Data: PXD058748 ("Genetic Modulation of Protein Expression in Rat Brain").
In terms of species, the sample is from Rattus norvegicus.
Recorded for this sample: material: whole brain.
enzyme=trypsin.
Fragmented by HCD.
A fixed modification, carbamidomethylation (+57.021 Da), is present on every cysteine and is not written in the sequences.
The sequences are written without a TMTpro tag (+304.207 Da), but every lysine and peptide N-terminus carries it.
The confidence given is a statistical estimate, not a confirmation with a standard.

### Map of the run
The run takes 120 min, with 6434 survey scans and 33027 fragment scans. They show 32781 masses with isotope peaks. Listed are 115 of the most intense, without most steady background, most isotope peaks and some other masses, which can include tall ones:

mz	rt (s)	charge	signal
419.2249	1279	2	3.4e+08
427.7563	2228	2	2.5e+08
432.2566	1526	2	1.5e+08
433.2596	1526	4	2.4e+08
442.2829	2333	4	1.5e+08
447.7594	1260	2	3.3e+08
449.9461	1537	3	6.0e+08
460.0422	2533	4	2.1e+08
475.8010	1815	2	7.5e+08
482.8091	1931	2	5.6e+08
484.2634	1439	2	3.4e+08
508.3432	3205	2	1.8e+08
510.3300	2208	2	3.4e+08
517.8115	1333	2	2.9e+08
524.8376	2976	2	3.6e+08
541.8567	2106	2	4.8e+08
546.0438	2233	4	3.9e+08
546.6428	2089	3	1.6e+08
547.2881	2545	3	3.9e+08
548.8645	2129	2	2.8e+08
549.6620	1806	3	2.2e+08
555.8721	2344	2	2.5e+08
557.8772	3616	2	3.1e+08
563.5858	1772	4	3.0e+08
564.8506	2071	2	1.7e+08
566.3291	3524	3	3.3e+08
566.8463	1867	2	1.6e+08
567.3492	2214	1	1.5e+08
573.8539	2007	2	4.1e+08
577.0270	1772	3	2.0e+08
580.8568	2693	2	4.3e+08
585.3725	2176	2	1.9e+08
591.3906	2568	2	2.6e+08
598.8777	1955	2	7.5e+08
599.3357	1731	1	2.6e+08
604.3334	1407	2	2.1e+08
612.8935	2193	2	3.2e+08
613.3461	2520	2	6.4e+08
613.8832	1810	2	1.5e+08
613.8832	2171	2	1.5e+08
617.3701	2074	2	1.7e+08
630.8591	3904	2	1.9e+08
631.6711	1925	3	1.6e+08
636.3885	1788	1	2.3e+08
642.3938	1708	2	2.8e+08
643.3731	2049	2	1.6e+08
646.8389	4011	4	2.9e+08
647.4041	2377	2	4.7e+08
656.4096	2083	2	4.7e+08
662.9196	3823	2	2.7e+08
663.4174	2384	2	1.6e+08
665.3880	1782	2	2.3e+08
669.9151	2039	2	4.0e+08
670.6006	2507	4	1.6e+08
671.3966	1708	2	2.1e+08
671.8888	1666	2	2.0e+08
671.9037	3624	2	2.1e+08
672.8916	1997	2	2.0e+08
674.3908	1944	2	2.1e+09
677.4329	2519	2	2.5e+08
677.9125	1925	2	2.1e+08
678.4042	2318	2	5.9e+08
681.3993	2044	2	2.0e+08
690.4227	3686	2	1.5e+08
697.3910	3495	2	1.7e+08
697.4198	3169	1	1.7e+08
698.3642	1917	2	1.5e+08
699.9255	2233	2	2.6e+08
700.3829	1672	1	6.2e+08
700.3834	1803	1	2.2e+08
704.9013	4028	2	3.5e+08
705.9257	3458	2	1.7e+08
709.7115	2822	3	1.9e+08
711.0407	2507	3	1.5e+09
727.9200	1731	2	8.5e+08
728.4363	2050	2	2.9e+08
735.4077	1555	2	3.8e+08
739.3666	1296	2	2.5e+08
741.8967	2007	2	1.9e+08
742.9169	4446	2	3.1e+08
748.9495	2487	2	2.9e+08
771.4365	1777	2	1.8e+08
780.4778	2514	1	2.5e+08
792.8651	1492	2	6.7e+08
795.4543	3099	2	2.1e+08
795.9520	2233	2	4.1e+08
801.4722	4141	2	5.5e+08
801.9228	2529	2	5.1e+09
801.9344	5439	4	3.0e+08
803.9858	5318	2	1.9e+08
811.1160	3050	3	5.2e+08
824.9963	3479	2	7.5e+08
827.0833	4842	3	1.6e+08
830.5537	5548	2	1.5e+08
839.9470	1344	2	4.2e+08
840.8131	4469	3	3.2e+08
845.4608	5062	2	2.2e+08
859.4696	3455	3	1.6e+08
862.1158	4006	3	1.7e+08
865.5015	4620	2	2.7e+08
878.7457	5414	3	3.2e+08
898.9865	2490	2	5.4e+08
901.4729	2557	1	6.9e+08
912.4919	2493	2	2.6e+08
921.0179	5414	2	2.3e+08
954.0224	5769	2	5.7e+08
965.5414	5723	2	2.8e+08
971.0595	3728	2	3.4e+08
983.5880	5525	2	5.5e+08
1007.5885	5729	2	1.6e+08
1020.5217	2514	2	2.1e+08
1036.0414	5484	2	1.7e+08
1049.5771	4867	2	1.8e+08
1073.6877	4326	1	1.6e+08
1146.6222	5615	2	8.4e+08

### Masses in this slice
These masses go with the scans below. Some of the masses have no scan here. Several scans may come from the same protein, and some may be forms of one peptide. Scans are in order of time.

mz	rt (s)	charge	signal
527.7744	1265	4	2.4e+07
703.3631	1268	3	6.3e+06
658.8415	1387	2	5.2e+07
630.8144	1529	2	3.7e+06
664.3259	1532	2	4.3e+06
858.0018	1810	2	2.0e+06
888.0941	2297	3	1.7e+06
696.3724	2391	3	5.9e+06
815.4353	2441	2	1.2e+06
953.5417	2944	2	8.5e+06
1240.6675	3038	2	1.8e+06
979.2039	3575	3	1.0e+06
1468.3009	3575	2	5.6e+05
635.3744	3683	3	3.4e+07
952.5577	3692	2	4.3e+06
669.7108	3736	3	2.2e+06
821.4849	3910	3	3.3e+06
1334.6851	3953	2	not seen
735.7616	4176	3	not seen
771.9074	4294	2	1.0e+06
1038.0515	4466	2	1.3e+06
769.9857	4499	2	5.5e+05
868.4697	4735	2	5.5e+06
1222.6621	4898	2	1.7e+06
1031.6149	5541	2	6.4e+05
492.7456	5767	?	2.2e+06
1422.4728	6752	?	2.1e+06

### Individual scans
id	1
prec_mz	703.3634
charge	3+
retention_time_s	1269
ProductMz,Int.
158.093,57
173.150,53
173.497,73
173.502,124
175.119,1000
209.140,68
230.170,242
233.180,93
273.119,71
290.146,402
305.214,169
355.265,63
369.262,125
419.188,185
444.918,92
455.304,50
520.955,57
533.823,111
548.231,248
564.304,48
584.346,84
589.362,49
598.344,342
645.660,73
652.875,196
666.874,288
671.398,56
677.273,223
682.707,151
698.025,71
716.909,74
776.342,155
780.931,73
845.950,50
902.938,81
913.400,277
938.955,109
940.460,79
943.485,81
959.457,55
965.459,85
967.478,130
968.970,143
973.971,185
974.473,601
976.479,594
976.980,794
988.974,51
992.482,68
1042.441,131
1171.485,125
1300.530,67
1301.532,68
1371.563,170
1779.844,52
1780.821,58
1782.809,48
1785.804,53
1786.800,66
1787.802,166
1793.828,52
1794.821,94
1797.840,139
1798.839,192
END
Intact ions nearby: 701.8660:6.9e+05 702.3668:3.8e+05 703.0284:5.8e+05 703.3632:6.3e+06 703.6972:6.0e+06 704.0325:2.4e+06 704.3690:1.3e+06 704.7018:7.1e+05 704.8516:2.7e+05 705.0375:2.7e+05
Assignment: KAEEEHVEEEDR [99%]
From: Erythrocyte membrane protein band 4.1-like 3 (Epb41l3, A6KF70)
Assigned peaks: 175.119 = y1 | 290.146 = y2 | 419.188 = y3 | 548.231 = y4 | 677.273 = y5 | 776.342 = y6 | 913.400 = y7 | 1042.441 = y8 | 1171.485 = y9 | 1300.530 = y10 | 1371.563 = y11 | 369.262 = b1^2 | 533.823 = b4^2 | 598.344 = b5^2 | 666.874 = b6^2 | 780.931 = b8^2 | 967.478 = b11^2 | 158.093 = y1-NH3 | 273.119 = y2-NH3 | 305.214 = whole tag | 1301.532 = y10 isotope

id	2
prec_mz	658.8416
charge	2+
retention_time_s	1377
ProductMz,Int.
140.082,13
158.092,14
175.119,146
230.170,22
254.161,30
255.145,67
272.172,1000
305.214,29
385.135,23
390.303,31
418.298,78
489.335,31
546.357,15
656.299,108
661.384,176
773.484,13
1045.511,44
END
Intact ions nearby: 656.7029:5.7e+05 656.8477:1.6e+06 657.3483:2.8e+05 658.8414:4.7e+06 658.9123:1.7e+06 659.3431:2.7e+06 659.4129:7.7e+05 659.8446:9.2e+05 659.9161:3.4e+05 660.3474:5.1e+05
Assignment: LAGDPGDDPR [99%]
From: Chronophin (Pdxp, Q8VD52)
Assigned peaks: 175.119 = y1 | 272.172 = y2 | 656.299 = y6 | 418.298 = b1 | 489.335 = b2 | 546.357 = b3 | 661.384 = b4 | 1045.511 = b8 | 158.092 = y1-NH3 | 254.161 = y2-H2O | 255.145 = y2-NH3 | 390.303 = a1 | 385.135 = internal DPGD | 305.214 = whole tag

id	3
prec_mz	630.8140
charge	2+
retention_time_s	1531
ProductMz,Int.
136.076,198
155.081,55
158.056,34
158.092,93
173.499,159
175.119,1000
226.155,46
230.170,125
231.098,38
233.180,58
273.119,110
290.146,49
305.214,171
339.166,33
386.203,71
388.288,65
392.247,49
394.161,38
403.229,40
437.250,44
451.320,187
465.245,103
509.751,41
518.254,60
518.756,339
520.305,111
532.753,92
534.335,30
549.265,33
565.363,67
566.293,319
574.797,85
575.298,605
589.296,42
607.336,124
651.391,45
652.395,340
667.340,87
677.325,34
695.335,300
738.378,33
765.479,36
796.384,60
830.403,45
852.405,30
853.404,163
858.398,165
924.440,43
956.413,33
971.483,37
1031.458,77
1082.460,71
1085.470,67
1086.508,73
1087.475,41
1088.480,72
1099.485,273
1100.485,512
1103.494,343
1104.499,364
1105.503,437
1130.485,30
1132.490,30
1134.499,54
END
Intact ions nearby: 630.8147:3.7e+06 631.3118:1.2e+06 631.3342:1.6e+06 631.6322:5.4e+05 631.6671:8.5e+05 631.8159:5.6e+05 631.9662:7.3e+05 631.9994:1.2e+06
Assignment: CTEYLDR [99%]
From: Vacuolar protein sorting 4 homolog B (Vps4b, A0ABK0L781)
Assigned peaks: 175.119 = y1 | 290.146 = y2 | 403.229 = y3 | 796.384 = y6 | 465.245 = b1 | 566.293 = b2 | 695.335 = b3 | 858.398 = b4 | 971.483 = b5 | 1086.508 = b6 | 158.092 = y1-NH3 | 273.119 = y2-NH3 | 386.203 = y3-NH3 | 549.265 = y4-NH3 | 339.166 = y5-H2O^2 | 677.325 = b3-H2O | 437.250 = a1 | 667.340 = a3 | 830.403 = a4 | 394.161 = internal TEY | 136.076 = imm(Y) | 305.214 = whole tag

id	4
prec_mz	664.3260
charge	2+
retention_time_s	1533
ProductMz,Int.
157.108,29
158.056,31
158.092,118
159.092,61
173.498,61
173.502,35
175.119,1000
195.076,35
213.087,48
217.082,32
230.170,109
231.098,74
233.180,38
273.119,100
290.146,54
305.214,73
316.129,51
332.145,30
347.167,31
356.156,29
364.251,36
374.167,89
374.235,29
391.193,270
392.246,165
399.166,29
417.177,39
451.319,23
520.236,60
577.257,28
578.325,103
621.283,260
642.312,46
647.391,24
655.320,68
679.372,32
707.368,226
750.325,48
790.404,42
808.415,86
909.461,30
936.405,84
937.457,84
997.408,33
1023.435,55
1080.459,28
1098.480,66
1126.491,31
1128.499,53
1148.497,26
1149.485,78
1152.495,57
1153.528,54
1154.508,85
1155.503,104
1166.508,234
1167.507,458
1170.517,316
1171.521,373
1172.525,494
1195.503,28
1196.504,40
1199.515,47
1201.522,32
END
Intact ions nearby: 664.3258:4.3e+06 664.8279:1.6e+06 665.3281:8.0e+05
Assignment: SWETETDR [99%]
From: ubiquitinyl hydrolase 1 (Usp24, A0A8I6A2B7)
Assigned peaks: 175.119 = y1 | 290.146 = y2 | 391.193 = y3 | 520.236 = y4 | 621.283 = y5 | 750.325 = y6 | 936.405 = y7 | 392.246 = b1 | 578.325 = b2 | 707.368 = b3 | 808.415 = b4 | 937.457 = b5 | 1153.528 = b7 | 157.108 = y1-H2O | 158.092 = y1-NH3 | 273.119 = y2-NH3 | 374.167 = y3-NH3 | 790.404 = b4-H2O | 364.251 = a1 | 679.372 = a3 | 909.461 = a5 | 655.320 = prec-H2O^2 | 213.087 = internal ET-H2O | 217.082 = internal TD | 231.098 = internal ET | 316.129 = internal WE | 332.145 = internal TET | 399.166 = internal WET-H2O | 417.177 = internal WET | 159.092 = imm(W) | 305.214 = whole tag

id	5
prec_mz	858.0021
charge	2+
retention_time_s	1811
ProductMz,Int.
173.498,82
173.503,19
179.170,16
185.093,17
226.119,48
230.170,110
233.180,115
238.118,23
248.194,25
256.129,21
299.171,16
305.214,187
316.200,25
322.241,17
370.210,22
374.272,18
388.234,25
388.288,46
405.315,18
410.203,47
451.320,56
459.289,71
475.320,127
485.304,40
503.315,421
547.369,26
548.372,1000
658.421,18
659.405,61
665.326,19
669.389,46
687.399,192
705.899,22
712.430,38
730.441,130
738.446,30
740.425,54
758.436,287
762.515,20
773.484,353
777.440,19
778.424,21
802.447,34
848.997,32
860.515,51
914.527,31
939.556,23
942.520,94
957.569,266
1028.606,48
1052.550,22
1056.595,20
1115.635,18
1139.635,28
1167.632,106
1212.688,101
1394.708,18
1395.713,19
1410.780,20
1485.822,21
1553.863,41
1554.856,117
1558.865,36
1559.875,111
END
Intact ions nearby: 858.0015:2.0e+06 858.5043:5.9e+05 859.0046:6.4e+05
Assignment: PTPSAPSPQPK [99%]
From: Tyrosine 3-monooxygenase (Th, P04177)
Assigned peaks: 451.320 = y1 | 548.372 = y2 | 773.484 = y4 | 860.515 = y5 | 957.569 = y6 | 1028.606 = y7 | 1115.635 = y8 | 1212.688 = y9 | 503.315 = b2 | 687.399 = b4 | 758.436 = b5 | 942.520 = b7 | 1167.632 = b9 | 658.421 = y3-H2O | 659.405 = y3-NH3 | 939.556 = y6-H2O | 485.304 = b2-H2O | 669.389 = b4-H2O | 740.425 = b5-H2O | 374.272 = a1 | 475.320 = a2 | 730.441 = a5 | 914.527 = a7 | 1139.635 = a9 | 848.997 = prec-H2O^2 | 185.093 = internal PS | 226.119 = internal PQ | 238.118 = internal PSA-H2O | 256.129 = internal PSA | 410.203 = internal PSPQ | 305.214 = whole tag

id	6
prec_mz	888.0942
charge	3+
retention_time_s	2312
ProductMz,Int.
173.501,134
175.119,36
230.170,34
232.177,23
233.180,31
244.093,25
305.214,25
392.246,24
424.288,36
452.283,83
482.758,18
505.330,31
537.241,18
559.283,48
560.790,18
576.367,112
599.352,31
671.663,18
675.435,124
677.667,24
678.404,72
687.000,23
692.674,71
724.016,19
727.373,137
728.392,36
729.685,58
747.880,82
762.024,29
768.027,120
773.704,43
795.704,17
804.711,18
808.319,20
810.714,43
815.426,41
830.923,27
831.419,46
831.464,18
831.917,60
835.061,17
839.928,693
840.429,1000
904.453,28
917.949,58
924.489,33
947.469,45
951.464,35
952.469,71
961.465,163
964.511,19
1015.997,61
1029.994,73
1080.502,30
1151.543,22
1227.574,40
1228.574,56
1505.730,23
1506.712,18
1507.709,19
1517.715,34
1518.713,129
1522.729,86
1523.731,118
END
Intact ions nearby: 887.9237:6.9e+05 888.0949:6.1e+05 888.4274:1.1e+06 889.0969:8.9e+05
Assignment: SLAVCEESSARPGGESHQDQTL [90%]
From: Arpp-21 protein (Arpp21, A6I3K4)
Assigned peaks: 392.246 = b1 | 505.330 = b2 | 576.367 = b3 | 675.435 = b4 | 964.511 = b6 | 747.880 = b11^2 | 917.949 = b15^2 | 961.465 = b16^2 | 1029.994 = b17^2 | 1151.543 = b19^2 | 952.469 = b16-H2O^2 | 305.214 = whole tag

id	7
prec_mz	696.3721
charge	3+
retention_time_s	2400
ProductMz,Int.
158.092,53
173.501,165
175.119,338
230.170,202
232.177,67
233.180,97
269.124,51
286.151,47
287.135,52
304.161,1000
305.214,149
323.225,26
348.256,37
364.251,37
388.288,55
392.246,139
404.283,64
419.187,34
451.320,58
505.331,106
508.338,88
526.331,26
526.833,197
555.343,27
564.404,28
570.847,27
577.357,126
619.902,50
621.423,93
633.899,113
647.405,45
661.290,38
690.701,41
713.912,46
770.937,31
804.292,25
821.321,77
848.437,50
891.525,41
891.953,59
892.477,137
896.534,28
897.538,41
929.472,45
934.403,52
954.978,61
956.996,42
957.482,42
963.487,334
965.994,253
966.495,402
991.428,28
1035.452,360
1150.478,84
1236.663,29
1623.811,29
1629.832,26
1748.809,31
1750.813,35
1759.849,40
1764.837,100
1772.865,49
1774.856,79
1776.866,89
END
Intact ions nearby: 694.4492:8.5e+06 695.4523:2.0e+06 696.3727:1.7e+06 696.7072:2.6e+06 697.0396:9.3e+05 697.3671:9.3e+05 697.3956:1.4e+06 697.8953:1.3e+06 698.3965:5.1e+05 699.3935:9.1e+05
Assignment: SIKDTICNQDER [99%]
From: Coronin (Coro1c, A6J220)
Assigned peaks: 175.119 = y1 | 304.161 = y2 | 419.187 = y3 | 661.290 = y5 | 821.321 = y6 | 934.403 = y7 | 1035.452 = y8 | 1150.478 = y9 | 848.437 = y11^2 | 392.246 = b1 | 505.331 = b2 | 526.833 = b4^2 | 577.357 = b5^2 | 633.899 = b6^2 | 713.912 = b7^2 | 770.937 = b8^2 | 892.477 = b10^2 | 956.996 = b11^2 | 158.092 = y1-NH3 | 286.151 = y2-H2O | 287.135 = y2-NH3 | 804.292 = y6-NH3 | 364.251 = a1 | 690.701 = prec-NH3^3 | 305.214 = whole tag

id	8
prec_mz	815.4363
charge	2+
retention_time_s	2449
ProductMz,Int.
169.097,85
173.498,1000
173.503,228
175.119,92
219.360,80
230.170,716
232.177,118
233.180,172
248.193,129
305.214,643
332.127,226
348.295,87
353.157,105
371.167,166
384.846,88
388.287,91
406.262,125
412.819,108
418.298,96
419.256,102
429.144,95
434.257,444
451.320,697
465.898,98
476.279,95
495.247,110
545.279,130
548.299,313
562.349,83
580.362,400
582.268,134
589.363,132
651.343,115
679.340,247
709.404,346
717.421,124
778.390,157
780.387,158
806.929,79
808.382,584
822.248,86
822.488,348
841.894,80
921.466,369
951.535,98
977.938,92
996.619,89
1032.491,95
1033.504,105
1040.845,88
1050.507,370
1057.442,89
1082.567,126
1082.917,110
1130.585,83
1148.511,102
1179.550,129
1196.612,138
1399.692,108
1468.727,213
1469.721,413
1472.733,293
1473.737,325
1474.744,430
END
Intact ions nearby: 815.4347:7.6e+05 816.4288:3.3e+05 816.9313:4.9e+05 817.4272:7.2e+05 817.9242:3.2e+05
Assignment: ENMELEEK [99%]
From: SWI/SNF related, matrix associated, actin dependent regulator of chromatin, subfamily a, member 5 (Smarca5, A0A8I5ZQQ5)
Assigned peaks: 451.320 = y1 | 580.362 = y2 | 709.404 = y3 | 822.488 = y4 | 951.535 = y5 | 1082.567 = y6 | 1196.612 = y7 | 434.257 = b1 | 548.299 = b2 | 679.340 = b3 | 808.382 = b4 | 921.466 = b5 | 1050.507 = b6 | 1179.550 = b7 | 562.349 = y2-H2O | 1032.491 = b6-H2O | 406.262 = a1 | 651.343 = a3 | 780.387 = a4 | 806.929 = prec-NH3^2 | 305.214 = whole tag

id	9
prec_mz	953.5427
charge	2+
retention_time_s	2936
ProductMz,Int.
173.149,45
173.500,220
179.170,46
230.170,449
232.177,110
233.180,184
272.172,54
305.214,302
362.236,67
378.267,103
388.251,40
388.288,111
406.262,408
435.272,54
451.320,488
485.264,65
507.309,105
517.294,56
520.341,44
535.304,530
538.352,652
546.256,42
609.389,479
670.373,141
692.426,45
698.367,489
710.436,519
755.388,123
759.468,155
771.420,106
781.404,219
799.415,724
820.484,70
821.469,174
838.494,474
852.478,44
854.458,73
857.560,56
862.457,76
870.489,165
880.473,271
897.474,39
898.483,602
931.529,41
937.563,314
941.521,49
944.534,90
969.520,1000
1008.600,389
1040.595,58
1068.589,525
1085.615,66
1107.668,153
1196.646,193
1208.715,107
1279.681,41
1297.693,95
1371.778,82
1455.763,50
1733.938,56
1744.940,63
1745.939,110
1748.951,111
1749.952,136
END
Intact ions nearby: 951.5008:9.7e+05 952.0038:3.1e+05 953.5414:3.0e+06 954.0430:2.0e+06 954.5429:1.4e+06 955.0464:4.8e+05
Assignment: TEYTVAVQTASK [99%]
From: Phytanoyl-CoA hydroxylase-interacting protein-like (Phyhipl, Q6AYN4)
Assigned peaks: 451.320 = y1 | 538.352 = y2 | 609.389 = y3 | 710.436 = y4 | 838.494 = y5 | 937.563 = y6 | 1008.600 = y7 | 1107.668 = y8 | 1208.715 = y9 | 1371.778 = y10 | 406.262 = b1 | 535.304 = b2 | 698.367 = b3 | 799.415 = b4 | 898.483 = b5 | 969.520 = b6 | 1068.589 = b7 | 1196.646 = b8 | 1297.693 = b9 | 1455.763 = b11 | 520.341 = y2-H2O | 692.426 = y4-H2O | 820.484 = y5-H2O | 821.469 = y5-NH3 | 517.294 = b2-H2O | 781.404 = b4-H2O | 880.473 = b5-H2O | 1279.681 = b9-H2O | 378.267 = a1 | 507.309 = a2 | 670.373 = a3 | 771.420 = a4 | 870.489 = a5 | 941.521 = a6 | 1040.595 = a7 | 944.534 = prec-H2O^2 | 305.214 = whole tag

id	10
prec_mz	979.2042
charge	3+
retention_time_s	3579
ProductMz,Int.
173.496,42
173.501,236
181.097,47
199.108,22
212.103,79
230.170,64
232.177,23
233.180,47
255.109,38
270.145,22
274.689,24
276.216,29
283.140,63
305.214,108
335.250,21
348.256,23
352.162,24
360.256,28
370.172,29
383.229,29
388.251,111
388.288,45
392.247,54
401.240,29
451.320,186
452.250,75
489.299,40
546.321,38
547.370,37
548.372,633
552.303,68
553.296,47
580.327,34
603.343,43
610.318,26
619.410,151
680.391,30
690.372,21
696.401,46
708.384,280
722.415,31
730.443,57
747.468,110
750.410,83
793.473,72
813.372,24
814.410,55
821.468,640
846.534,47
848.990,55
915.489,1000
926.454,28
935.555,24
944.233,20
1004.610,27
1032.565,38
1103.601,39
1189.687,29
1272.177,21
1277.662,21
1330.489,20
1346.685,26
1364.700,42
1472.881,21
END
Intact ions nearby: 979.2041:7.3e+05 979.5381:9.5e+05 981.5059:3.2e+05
Assignment: STSQIPNASSSPTALANGTVQAPK [99%]
From: 1-acylglycerol-3-phosphate O-acyltransferase 7 (Lysophosphatidic acid acyltransferase, eta) (Predicted) (Lpcat4, A6HP43)
Assigned peaks: 451.320 = y1 | 548.372 = y2 | 274.689 = y2^2 | 619.410 = y3 | 747.468 = y4 | 846.534 = y5 | 1004.610 = y7 | 1189.687 = y9 | 392.247 = b1 | 580.327 = b3 | 708.384 = b4 | 821.468 = b5 | 1032.565 = b7 | 1103.601 = b8 | 1277.662 = b10 | 1364.700 = b11 | 730.443 = y4-NH3 | 690.372 = b4-H2O | 1346.685 = b11-H2O | 680.391 = a4 | 793.473 = a5 | 181.097 = internal PT-H2O | 199.108 = internal PT | 212.103 = internal PN | 270.145 = internal PTA | 283.140 = internal PNA | 370.172 = internal PNAS | 383.229 = internal PTAL | 305.214 = whole tag

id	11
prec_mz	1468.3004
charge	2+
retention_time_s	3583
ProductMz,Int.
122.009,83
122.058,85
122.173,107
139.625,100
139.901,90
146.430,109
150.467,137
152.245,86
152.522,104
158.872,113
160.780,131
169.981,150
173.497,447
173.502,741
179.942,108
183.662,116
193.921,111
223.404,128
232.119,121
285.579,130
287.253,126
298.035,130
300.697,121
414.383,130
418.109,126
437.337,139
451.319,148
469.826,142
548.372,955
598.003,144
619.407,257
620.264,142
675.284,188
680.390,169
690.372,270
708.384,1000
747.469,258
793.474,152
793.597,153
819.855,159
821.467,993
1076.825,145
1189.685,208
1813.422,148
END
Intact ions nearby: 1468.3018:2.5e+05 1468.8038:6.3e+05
The same neutral mass as scan 10, at another charge and at about the same time. The peaks in common include scan 10's b4, b5, y1, y2, y3, y4 and y9.
Assignment: STSQIPNASSSPTALANGTVQAPK [90%]
From: 1-acylglycerol-3-phosphate O-acyltransferase 7 (Lysophosphatidic acid acyltransferase, eta) (Predicted) (Lpcat4, A6HP43)
Assigned peaks: 451.319 = y1 | 548.372 = y2 | 619.407 = y3 | 747.469 = y4 | 1189.685 = y9 | 708.384 = b4 | 821.467 = b5 | 690.372 = b4-H2O | 680.390 = a4 | 793.474 = a5

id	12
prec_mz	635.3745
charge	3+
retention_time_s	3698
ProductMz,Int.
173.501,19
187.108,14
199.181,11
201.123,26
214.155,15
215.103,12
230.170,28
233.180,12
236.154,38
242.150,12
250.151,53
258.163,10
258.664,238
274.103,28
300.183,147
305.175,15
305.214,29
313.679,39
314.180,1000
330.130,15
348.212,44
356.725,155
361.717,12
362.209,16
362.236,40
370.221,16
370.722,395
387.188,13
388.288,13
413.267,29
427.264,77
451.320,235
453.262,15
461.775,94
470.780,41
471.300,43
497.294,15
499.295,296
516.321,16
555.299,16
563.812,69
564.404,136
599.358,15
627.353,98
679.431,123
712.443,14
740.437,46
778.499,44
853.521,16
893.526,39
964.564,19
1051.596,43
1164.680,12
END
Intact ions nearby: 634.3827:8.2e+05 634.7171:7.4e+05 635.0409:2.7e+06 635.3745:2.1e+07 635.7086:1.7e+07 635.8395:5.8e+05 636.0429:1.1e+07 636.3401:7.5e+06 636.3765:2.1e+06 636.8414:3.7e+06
Assignment: GHQLLSADVDIK [99%]
From: Vesicle-fusing ATPase (Nsf, Q9QUL6)
Assigned peaks: 451.320 = y1 | 564.404 = y2 | 679.431 = y3 | 778.499 = y4 | 893.526 = y5 | 964.564 = y6 | 1051.596 = y7 | 1164.680 = y8 | 362.236 = b1 | 499.295 = b2 | 250.151 = b2^2 | 627.353 = b3 | 314.180 = b3^2 | 740.437 = b4 | 370.722 = b4^2 | 853.521 = b5 | 427.264 = b5^2 | 470.780 = b6^2 | 563.812 = b8^2 | 305.175 = b3-H2O^2 | 361.717 = b4-H2O^2 | 362.209 = b4-NH3^2 | 461.775 = b6-H2O^2 | 497.294 = b7-H2O^2 | 555.299 = b8-NH3^2 | 471.300 = a2 | 599.358 = a3 | 712.443 = a4 | 187.108 = internal DV-CO | 201.123 = internal LS | 214.155 = internal QL-CO | 215.103 = internal DV | 242.150 = internal QL | 274.103 = internal SAD | 330.130 = internal DVD | 387.188 = internal LSAD | 305.214 = whole tag

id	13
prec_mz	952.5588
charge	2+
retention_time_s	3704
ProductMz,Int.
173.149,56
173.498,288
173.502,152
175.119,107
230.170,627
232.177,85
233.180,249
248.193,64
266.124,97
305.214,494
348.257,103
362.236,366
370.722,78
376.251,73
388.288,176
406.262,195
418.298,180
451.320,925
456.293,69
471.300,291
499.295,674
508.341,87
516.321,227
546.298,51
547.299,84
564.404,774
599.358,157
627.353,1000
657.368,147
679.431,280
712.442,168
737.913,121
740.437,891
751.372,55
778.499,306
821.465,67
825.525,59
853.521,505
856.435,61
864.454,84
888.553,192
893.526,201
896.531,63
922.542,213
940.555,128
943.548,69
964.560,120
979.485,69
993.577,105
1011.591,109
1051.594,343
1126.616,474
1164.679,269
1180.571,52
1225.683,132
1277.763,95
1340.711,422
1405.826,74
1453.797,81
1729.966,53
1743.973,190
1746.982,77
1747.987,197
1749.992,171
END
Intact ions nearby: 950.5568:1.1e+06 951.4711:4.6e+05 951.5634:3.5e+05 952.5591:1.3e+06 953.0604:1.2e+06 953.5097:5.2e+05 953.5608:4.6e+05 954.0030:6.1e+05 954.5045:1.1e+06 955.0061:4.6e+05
The same neutral mass as scan 12, at another charge and at about the same time. Recurring here: scan 12's y1, y2, y3, y4, y5, y6, y7 and y8.
Assignment: GHQLLSADVDIK [99%]
From: Vesicle-fusing ATPase (Nsf, Q9QUL6)
Assigned peaks: 451.320 = y1 | 564.404 = y2 | 679.431 = y3 | 778.499 = y4 | 893.526 = y5 | 964.560 = y6 | 1051.594 = y7 | 1164.679 = y8 | 1277.763 = y9 | 1405.826 = y10 | 362.236 = b1 | 499.295 = b2 | 627.353 = b3 | 740.437 = b4 | 853.521 = b5 | 940.555 = b6 | 1011.591 = b7 | 1126.616 = b8 | 1225.683 = b9 | 1340.711 = b10 | 1453.797 = b11 | 922.542 = b6-H2O | 993.577 = b7-H2O | 471.300 = a2 | 599.358 = a3 | 712.442 = a4 | 825.525 = a5 | 943.548 = prec-H2O^2 | 266.124 = internal HQ | 305.214 = whole tag

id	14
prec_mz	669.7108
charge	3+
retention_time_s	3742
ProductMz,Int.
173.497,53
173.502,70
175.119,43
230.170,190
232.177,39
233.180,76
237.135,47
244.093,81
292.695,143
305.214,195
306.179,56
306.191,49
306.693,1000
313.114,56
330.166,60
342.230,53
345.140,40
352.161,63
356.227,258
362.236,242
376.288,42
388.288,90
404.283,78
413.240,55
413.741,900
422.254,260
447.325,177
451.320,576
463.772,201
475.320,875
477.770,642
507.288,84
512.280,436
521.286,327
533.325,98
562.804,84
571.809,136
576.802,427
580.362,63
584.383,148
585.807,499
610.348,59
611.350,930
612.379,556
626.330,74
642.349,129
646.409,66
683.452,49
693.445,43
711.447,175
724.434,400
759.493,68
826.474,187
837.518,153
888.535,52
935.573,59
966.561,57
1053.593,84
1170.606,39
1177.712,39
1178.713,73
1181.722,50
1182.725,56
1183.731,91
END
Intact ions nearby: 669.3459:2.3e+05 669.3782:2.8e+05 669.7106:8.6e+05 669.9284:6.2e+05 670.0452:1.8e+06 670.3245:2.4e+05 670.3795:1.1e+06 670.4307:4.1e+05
Assignment: GIHVDQSELLCK [99%]
From: RAB guanine nucleotide exchange factor 1 (Rabgef1, A0A8I6ABA8)
Assigned peaks: 451.320 = y1 | 611.350 = y2 | 306.179 = y2^2 | 724.434 = y3 | 837.518 = y4 | 966.561 = y5 | 1053.593 = y6 | 362.236 = b1 | 475.320 = b2 | 612.379 = b3 | 306.693 = b3^2 | 711.447 = b4 | 356.227 = b4^2 | 826.474 = b5 | 413.741 = b5^2 | 477.770 = b6^2 | 521.286 = b7^2 | 1170.606 = b8 | 585.807 = b8^2 | 642.349 = b9^2 | 512.280 = b7-H2O^2 | 576.802 = b8-H2O^2 | 447.325 = a2 | 584.383 = a3 | 683.452 = a4 | 237.135 = internal HV | 244.093 = internal DQ | 330.166 = internal SEL | 345.140 = internal QSE | 352.161 = internal HVD | 305.214 = whole tag

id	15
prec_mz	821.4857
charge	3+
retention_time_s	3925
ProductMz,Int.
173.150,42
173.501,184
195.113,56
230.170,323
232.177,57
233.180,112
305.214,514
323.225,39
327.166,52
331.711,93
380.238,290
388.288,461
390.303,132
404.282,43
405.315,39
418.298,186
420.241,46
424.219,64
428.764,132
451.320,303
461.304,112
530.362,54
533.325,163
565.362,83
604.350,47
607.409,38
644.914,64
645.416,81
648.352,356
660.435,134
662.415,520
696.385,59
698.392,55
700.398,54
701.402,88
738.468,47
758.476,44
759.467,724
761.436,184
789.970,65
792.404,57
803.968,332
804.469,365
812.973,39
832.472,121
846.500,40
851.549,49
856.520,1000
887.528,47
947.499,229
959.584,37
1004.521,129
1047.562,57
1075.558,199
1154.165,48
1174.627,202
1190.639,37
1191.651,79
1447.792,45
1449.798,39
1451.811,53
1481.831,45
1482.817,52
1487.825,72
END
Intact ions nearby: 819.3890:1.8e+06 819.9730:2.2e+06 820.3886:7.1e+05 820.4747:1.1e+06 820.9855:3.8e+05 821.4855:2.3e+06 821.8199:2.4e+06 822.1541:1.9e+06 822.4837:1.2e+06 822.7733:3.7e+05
Assignment: IDDIADGAVKPPPNK [99%]
From: Hepatoma-derived growth factor-related protein 2 (Hdgfl2, Q925G1)
Assigned peaks: 451.320 = y1 | 565.362 = y2 | 662.415 = y3 | 331.711 = y3^2 | 759.467 = y4 | 380.238 = y4^2 | 856.520 = y5 | 428.764 = y5^2 | 644.914 = y6^2 | 758.476 = y9^2 | 418.298 = b1 | 533.325 = b2 | 648.352 = b3 | 761.436 = b4 | 832.472 = b5 | 947.499 = b6 | 1004.521 = b7 | 1075.558 = b8 | 1174.627 = b9 | 803.968 = b10^2 | 390.303 = a1 | 1047.562 = a8 | 195.113 = internal PP | 530.362 = internal KP | 660.435 = internal GAVK | 305.214 = whole tag | 645.416 = y6^2 isotope | 804.469 = b10^2 isotope

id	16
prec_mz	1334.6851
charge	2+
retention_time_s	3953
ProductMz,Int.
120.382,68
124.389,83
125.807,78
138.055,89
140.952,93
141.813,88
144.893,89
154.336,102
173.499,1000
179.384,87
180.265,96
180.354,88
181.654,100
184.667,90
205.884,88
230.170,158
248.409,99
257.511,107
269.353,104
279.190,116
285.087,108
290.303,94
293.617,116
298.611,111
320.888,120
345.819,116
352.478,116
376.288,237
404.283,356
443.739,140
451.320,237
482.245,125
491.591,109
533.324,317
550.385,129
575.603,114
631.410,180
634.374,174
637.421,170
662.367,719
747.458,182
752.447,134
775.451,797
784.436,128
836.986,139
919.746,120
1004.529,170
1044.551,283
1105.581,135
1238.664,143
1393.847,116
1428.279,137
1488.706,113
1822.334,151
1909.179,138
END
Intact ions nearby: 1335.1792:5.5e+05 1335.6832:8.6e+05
Assignment: VEELPGDSGVEFTHDDSVK [99%]
From: F-box protein 2 (Fbxo2, A0A8I6A9Y7)
Assigned peaks: 451.320 = y1 | 550.385 = y2 | 637.421 = y3 | 752.447 = y4 | 1004.529 = y6 | 1105.581 = y7 | 404.283 = b1 | 533.324 = b2 | 662.367 = b3 | 775.451 = b4 | 1044.551 = b7 | 376.288 = a1 | 634.374 = a3 | 747.458 = a4

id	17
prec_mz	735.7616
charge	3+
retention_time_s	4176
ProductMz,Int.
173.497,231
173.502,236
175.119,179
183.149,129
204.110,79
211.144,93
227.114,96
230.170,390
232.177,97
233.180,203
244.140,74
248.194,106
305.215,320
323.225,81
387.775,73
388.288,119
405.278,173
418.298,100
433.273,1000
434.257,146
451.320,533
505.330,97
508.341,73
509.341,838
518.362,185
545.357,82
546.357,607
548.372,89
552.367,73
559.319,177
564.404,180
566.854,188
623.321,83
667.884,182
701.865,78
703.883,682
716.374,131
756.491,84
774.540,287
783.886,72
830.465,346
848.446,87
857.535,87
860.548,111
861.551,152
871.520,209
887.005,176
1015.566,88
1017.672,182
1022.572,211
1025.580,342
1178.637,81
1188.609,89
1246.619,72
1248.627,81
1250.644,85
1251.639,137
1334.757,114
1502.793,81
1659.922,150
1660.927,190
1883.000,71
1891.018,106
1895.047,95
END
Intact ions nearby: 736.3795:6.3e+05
Assignment: QLPIDSDDSRPLLK [99%]
From: Glutamate receptor ionotropic, kainate 3 (Grik3, P42264)
Assigned peaks: 451.320 = y1 | 564.404 = y2 | 774.540 = y4 | 387.775 = y4^2 | 1017.672 = y6 | 509.341 = y6^2 | 566.854 = y7^2 | 1334.757 = y9 | 667.884 = y9^2 | 1659.922 = y12 | 830.465 = y12^2 | 887.005 = y13^2 | 433.273 = b1 | 546.357 = b2 | 756.491 = b4 | 871.520 = b5 | 1188.609 = b8 | 716.374 = b10^2 | 405.278 = a1 | 518.362 = a2 | 183.149 = internal LP-CO | 211.144 = internal LP | 244.140 = internal SR | 305.215 = whole tag | 1660.927 = y12 isotope

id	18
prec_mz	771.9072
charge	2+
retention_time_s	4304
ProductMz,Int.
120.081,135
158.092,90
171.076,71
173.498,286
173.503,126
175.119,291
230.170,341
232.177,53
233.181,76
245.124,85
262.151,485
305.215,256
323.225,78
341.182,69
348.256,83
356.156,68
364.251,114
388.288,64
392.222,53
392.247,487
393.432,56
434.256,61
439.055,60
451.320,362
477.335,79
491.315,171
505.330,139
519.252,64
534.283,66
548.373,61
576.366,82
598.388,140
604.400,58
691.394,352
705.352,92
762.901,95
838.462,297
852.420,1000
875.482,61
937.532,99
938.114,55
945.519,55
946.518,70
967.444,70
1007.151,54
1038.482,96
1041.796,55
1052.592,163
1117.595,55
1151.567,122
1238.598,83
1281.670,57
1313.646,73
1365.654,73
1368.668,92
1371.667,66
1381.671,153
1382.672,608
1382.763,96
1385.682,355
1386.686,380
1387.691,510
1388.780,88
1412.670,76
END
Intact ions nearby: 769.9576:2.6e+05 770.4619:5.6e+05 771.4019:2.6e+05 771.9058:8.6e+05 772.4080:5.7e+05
Assignment: SIADFVSGAESR [99%]
From: Noelin-3 (Olfm3, P63057)
Assigned peaks: 175.119 = y1 | 262.151 = y2 | 519.252 = y5 | 705.352 = y7 | 852.420 = y8 | 967.444 = y9 | 1038.482 = y10 | 1151.567 = y11 | 392.247 = b1 | 505.330 = b2 | 576.366 = b3 | 691.394 = b4 | 838.462 = b5 | 937.532 = b6 | 1281.670 = b10 | 158.092 = y1-NH3 | 245.124 = y2-NH3 | 364.251 = a1 | 477.335 = a2 | 548.373 = a3 | 762.901 = prec-H2O^2 | 120.081 = imm(F) | 305.215 = whole tag

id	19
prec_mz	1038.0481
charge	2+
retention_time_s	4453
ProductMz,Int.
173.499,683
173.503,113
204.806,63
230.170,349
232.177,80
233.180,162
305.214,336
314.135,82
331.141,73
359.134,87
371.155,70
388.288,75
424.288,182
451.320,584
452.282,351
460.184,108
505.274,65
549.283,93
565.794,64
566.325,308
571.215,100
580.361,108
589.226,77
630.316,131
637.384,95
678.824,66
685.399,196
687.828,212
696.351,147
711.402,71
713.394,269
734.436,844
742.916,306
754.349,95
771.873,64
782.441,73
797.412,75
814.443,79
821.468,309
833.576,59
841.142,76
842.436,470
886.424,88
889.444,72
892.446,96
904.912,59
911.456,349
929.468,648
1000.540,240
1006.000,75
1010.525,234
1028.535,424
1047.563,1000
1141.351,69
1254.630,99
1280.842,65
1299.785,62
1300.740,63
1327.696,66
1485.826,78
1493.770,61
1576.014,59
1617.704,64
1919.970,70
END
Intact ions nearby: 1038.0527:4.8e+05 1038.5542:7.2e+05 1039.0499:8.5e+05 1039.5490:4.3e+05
Assignment: FNFESVPESPGEK [99%]
From: Trafficking protein particle complex subunit 9 (Trappc9, E9PU02)
Assigned peaks: 451.320 = y1 | 580.361 = y2 | 637.384 = y3 | 734.436 = y4 | 821.468 = y5 | 1047.563 = y7 | 452.282 = b1 | 566.325 = b2 | 713.394 = b3 | 842.436 = b4 | 929.468 = b5 | 1028.535 = b6 | 1254.630 = b8 | 911.456 = b5-H2O | 1010.525 = b6-H2O | 424.288 = a1 | 685.399 = a3 | 814.443 = a4 | 1000.540 = a6 | 314.135 = internal PES | 371.155 = internal ESPG | 305.214 = whole tag

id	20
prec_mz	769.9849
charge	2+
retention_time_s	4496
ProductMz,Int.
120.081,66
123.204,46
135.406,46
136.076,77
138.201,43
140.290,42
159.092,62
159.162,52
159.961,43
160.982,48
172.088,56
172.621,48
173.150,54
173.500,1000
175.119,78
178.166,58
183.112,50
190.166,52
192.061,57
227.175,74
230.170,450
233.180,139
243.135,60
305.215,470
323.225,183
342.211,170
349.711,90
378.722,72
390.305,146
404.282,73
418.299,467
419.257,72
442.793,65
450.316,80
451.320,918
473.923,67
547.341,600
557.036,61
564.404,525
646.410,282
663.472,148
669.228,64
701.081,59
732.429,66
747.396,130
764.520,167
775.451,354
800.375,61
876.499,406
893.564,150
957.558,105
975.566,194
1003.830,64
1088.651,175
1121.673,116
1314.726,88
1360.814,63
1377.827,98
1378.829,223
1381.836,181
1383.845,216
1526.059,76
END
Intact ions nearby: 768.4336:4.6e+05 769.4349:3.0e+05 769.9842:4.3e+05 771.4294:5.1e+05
Assignment: LEVETVIK [99%]
From: Utrophin (Utrn, G3V7L1)
Assigned peaks: 451.320 = y1 | 564.404 = y2 | 663.472 = y3 | 764.520 = y4 | 893.564 = y5 | 1121.673 = y7 | 418.299 = b1 | 547.341 = b2 | 646.410 = b3 | 775.451 = b4 | 876.499 = b5 | 975.566 = b6 | 1088.651 = b7 | 957.558 = b6-H2O | 390.305 = a1 | 305.215 = whole tag

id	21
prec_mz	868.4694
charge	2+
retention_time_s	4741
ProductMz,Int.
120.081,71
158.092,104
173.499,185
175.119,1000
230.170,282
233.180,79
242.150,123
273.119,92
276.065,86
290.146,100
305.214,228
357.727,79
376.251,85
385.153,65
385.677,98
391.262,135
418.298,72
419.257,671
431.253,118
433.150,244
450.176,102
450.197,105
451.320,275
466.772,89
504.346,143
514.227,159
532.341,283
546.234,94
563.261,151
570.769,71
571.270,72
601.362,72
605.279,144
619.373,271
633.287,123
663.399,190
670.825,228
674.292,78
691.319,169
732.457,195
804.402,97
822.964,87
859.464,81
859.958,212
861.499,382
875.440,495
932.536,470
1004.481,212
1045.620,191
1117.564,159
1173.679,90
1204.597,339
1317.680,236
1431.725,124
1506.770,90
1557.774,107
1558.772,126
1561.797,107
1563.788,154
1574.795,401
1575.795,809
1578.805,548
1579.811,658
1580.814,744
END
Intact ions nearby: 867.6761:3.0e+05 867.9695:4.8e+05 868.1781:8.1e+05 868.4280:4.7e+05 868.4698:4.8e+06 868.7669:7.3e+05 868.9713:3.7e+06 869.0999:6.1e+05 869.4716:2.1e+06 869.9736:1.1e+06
Assignment: NLSLEAIQLCDR [99%]
From: Phytanoyl-CoA hydroxylase-interacting protein-like (Phyhipl, Q6AYN4)
Assigned peaks: 175.119 = y1 | 290.146 = y2 | 450.176 = y3 | 563.261 = y4 | 691.319 = y5 | 804.402 = y6 | 875.440 = y7 | 1004.481 = y8 | 1117.564 = y9 | 1204.597 = y10 | 1317.680 = y11 | 419.257 = b1 | 532.341 = b2 | 619.373 = b3 | 732.457 = b4 | 861.499 = b5 | 932.536 = b6 | 1045.620 = b7 | 1173.679 = b8 | 158.092 = y1-NH3 | 273.119 = y2-NH3 | 433.150 = y3-NH3 | 546.234 = y4-NH3 | 674.292 = y5-NH3 | 601.362 = b3-H2O | 391.262 = a1 | 504.346 = a2 | 859.464 = prec-H2O^2 | 859.958 = prec-NH3^2 | 242.150 = internal IQ | 276.065 = internal CD | 305.214 = whole tag

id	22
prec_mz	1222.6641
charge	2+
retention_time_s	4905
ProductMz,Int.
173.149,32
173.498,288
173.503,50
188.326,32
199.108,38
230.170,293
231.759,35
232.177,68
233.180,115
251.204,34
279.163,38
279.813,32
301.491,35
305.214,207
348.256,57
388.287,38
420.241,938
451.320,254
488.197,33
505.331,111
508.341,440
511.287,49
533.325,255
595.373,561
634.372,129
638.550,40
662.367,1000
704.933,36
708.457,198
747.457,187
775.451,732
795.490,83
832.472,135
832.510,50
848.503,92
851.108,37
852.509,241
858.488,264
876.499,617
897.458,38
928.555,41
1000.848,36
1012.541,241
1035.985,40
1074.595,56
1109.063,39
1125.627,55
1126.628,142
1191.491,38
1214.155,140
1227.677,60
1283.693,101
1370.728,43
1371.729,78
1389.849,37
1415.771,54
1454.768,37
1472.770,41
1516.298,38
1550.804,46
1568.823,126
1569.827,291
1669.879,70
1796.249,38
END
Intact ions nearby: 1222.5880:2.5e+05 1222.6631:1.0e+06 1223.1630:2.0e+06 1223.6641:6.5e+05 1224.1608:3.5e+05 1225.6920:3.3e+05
Assignment: DLELTPTSGTLCGSLSGK [99%]
From: MAGUK p55 subfamily member 2 (Mpp2, D3ZAA9)
Assigned peaks: 451.320 = y1 | 508.341 = y2 | 595.373 = y3 | 708.457 = y4 | 795.490 = y5 | 852.509 = y6 | 1012.541 = y7 | 1125.627 = y8 | 1283.693 = y10 | 1370.728 = y11 | 1568.823 = y13 | 1669.879 = y14 | 420.241 = b1 | 533.325 = b2 | 662.367 = b3 | 775.451 = b4 | 876.499 = b5 | 1074.595 = b7 | 1550.804 = y13-H2O | 858.488 = b5-H2O | 505.331 = a2 | 634.372 = a3 | 747.457 = a4 | 848.503 = a5 | 1214.155 = prec-NH3^2 | 199.108 = internal TP | 305.214 = whole tag

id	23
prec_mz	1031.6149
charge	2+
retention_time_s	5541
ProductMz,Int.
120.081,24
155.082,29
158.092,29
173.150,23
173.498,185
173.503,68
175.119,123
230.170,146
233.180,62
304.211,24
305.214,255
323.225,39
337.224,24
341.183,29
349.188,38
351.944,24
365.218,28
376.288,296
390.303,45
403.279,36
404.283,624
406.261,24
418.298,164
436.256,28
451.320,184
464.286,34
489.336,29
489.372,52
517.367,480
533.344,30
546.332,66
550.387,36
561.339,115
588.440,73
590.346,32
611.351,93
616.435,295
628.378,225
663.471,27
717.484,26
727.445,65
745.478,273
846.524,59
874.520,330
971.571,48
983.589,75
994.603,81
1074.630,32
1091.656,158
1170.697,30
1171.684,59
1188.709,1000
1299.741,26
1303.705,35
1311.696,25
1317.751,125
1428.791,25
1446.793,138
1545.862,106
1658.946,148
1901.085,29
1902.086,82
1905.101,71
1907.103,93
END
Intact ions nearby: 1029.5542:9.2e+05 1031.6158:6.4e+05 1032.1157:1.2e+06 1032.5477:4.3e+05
Assignment: VLVEEPPPGLVPGVSIR [99%]
From: ATP-binding cassette sub-family A member 7 (Abca7, Q7TNJ2)
Assigned peaks: 175.119 = y1 | 628.378 = y6 | 727.445 = y7 | 994.603 = y10 | 1091.656 = y11 | 546.332 = y11^2 | 1188.709 = y12 | 1317.751 = y13 | 1446.793 = y14 | 1545.862 = y15 | 1658.946 = y16 | 404.283 = b1 | 517.367 = b2 | 616.435 = b3 | 745.478 = b4 | 874.520 = b5 | 971.571 = b6 | 158.092 = y1-NH3 | 611.351 = y6-NH3 | 1074.630 = y11-NH3 | 1170.697 = y12-H2O | 1171.684 = y12-NH3 | 1299.741 = y13-H2O | 1428.791 = y14-H2O | 376.288 = a1 | 489.372 = a2 | 588.440 = a3 | 717.484 = a4 | 846.524 = a5 | 155.082 = internal PG | 341.183 = internal PGVS | 349.188 = internal PPPG | 365.218 = internal PPGL | 464.286 = internal PPGLV | 561.339 = internal PPPGLV | 305.214 = whole tag

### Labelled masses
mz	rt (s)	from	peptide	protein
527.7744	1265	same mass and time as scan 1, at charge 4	KAEEEHVEEEDR	Epb41l3
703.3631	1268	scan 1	KAEEEHVEEEDR	Epb41l3
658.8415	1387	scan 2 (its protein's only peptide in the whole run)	LAGDPGDDPR	Pdxp (rests on one peptide)
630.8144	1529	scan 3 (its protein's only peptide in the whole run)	CTEYLDR	Vps4b (rests on one peptide)
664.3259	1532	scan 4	SWETETDR	Usp24
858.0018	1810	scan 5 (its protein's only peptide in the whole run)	PTPSAPSPQPK	Th (rests on one peptide)
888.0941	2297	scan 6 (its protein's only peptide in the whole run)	SLAVCEESSARPGGESHQDQTL	Arpp21 (rests on one peptide)
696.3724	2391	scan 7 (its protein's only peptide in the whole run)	SIKDTICNQDER	Coro1c (rests on one peptide)
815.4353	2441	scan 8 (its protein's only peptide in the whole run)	ENMELEEK	Smarca5 (rests on one peptide)
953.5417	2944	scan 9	TEYTVAVQTASK	Phyhipl
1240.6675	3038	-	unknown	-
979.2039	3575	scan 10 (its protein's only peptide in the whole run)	STSQIPNASSSPTALANGTVQAPK	Lpcat4 (rests on one peptide)
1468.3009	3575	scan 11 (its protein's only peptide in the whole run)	STSQIPNASSSPTALANGTVQAPK	Lpcat4 (rests on one peptide)
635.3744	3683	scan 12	GHQLLSADVDIK	Nsf
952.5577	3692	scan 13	GHQLLSADVDIK	Nsf
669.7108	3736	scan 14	GIHVDQSELLCK	Rabgef1
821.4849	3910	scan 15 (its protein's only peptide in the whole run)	IDDIADGAVKPPPNK	Hdgfl2 (rests on one peptide)
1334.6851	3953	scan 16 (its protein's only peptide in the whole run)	VEELPGDSGVEFTHDDSVK	Fbxo2 (rests on one peptide)
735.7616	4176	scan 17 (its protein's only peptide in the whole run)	QLPIDSDDSRPLLK	Grik3 (rests on one peptide)
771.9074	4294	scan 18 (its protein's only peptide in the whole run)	SIADFVSGAESR	Olfm3 (rests on one peptide)
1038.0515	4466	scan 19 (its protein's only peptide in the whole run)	FNFESVPESPGEK	Trappc9 (rests on one peptide)
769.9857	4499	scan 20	LEVETVIK	Utrn
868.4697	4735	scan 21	NLSLEAIQLCDR	Phyhipl
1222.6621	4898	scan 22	DLELTPTSGTLCGSLSGK	Mpp2
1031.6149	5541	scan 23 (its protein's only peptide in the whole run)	VLVEEPPPGLVPGVSIR	Abca7 (rests on one peptide)
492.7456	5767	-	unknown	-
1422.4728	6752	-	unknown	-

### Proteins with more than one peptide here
- Scans 9 and 21: 2 peptides of Phytanoyl-CoA hydroxylase-interacting protein-like (Phyhipl, Q6AYN4). These scans cover residues 22-33 and 127-138 of its 375 residues.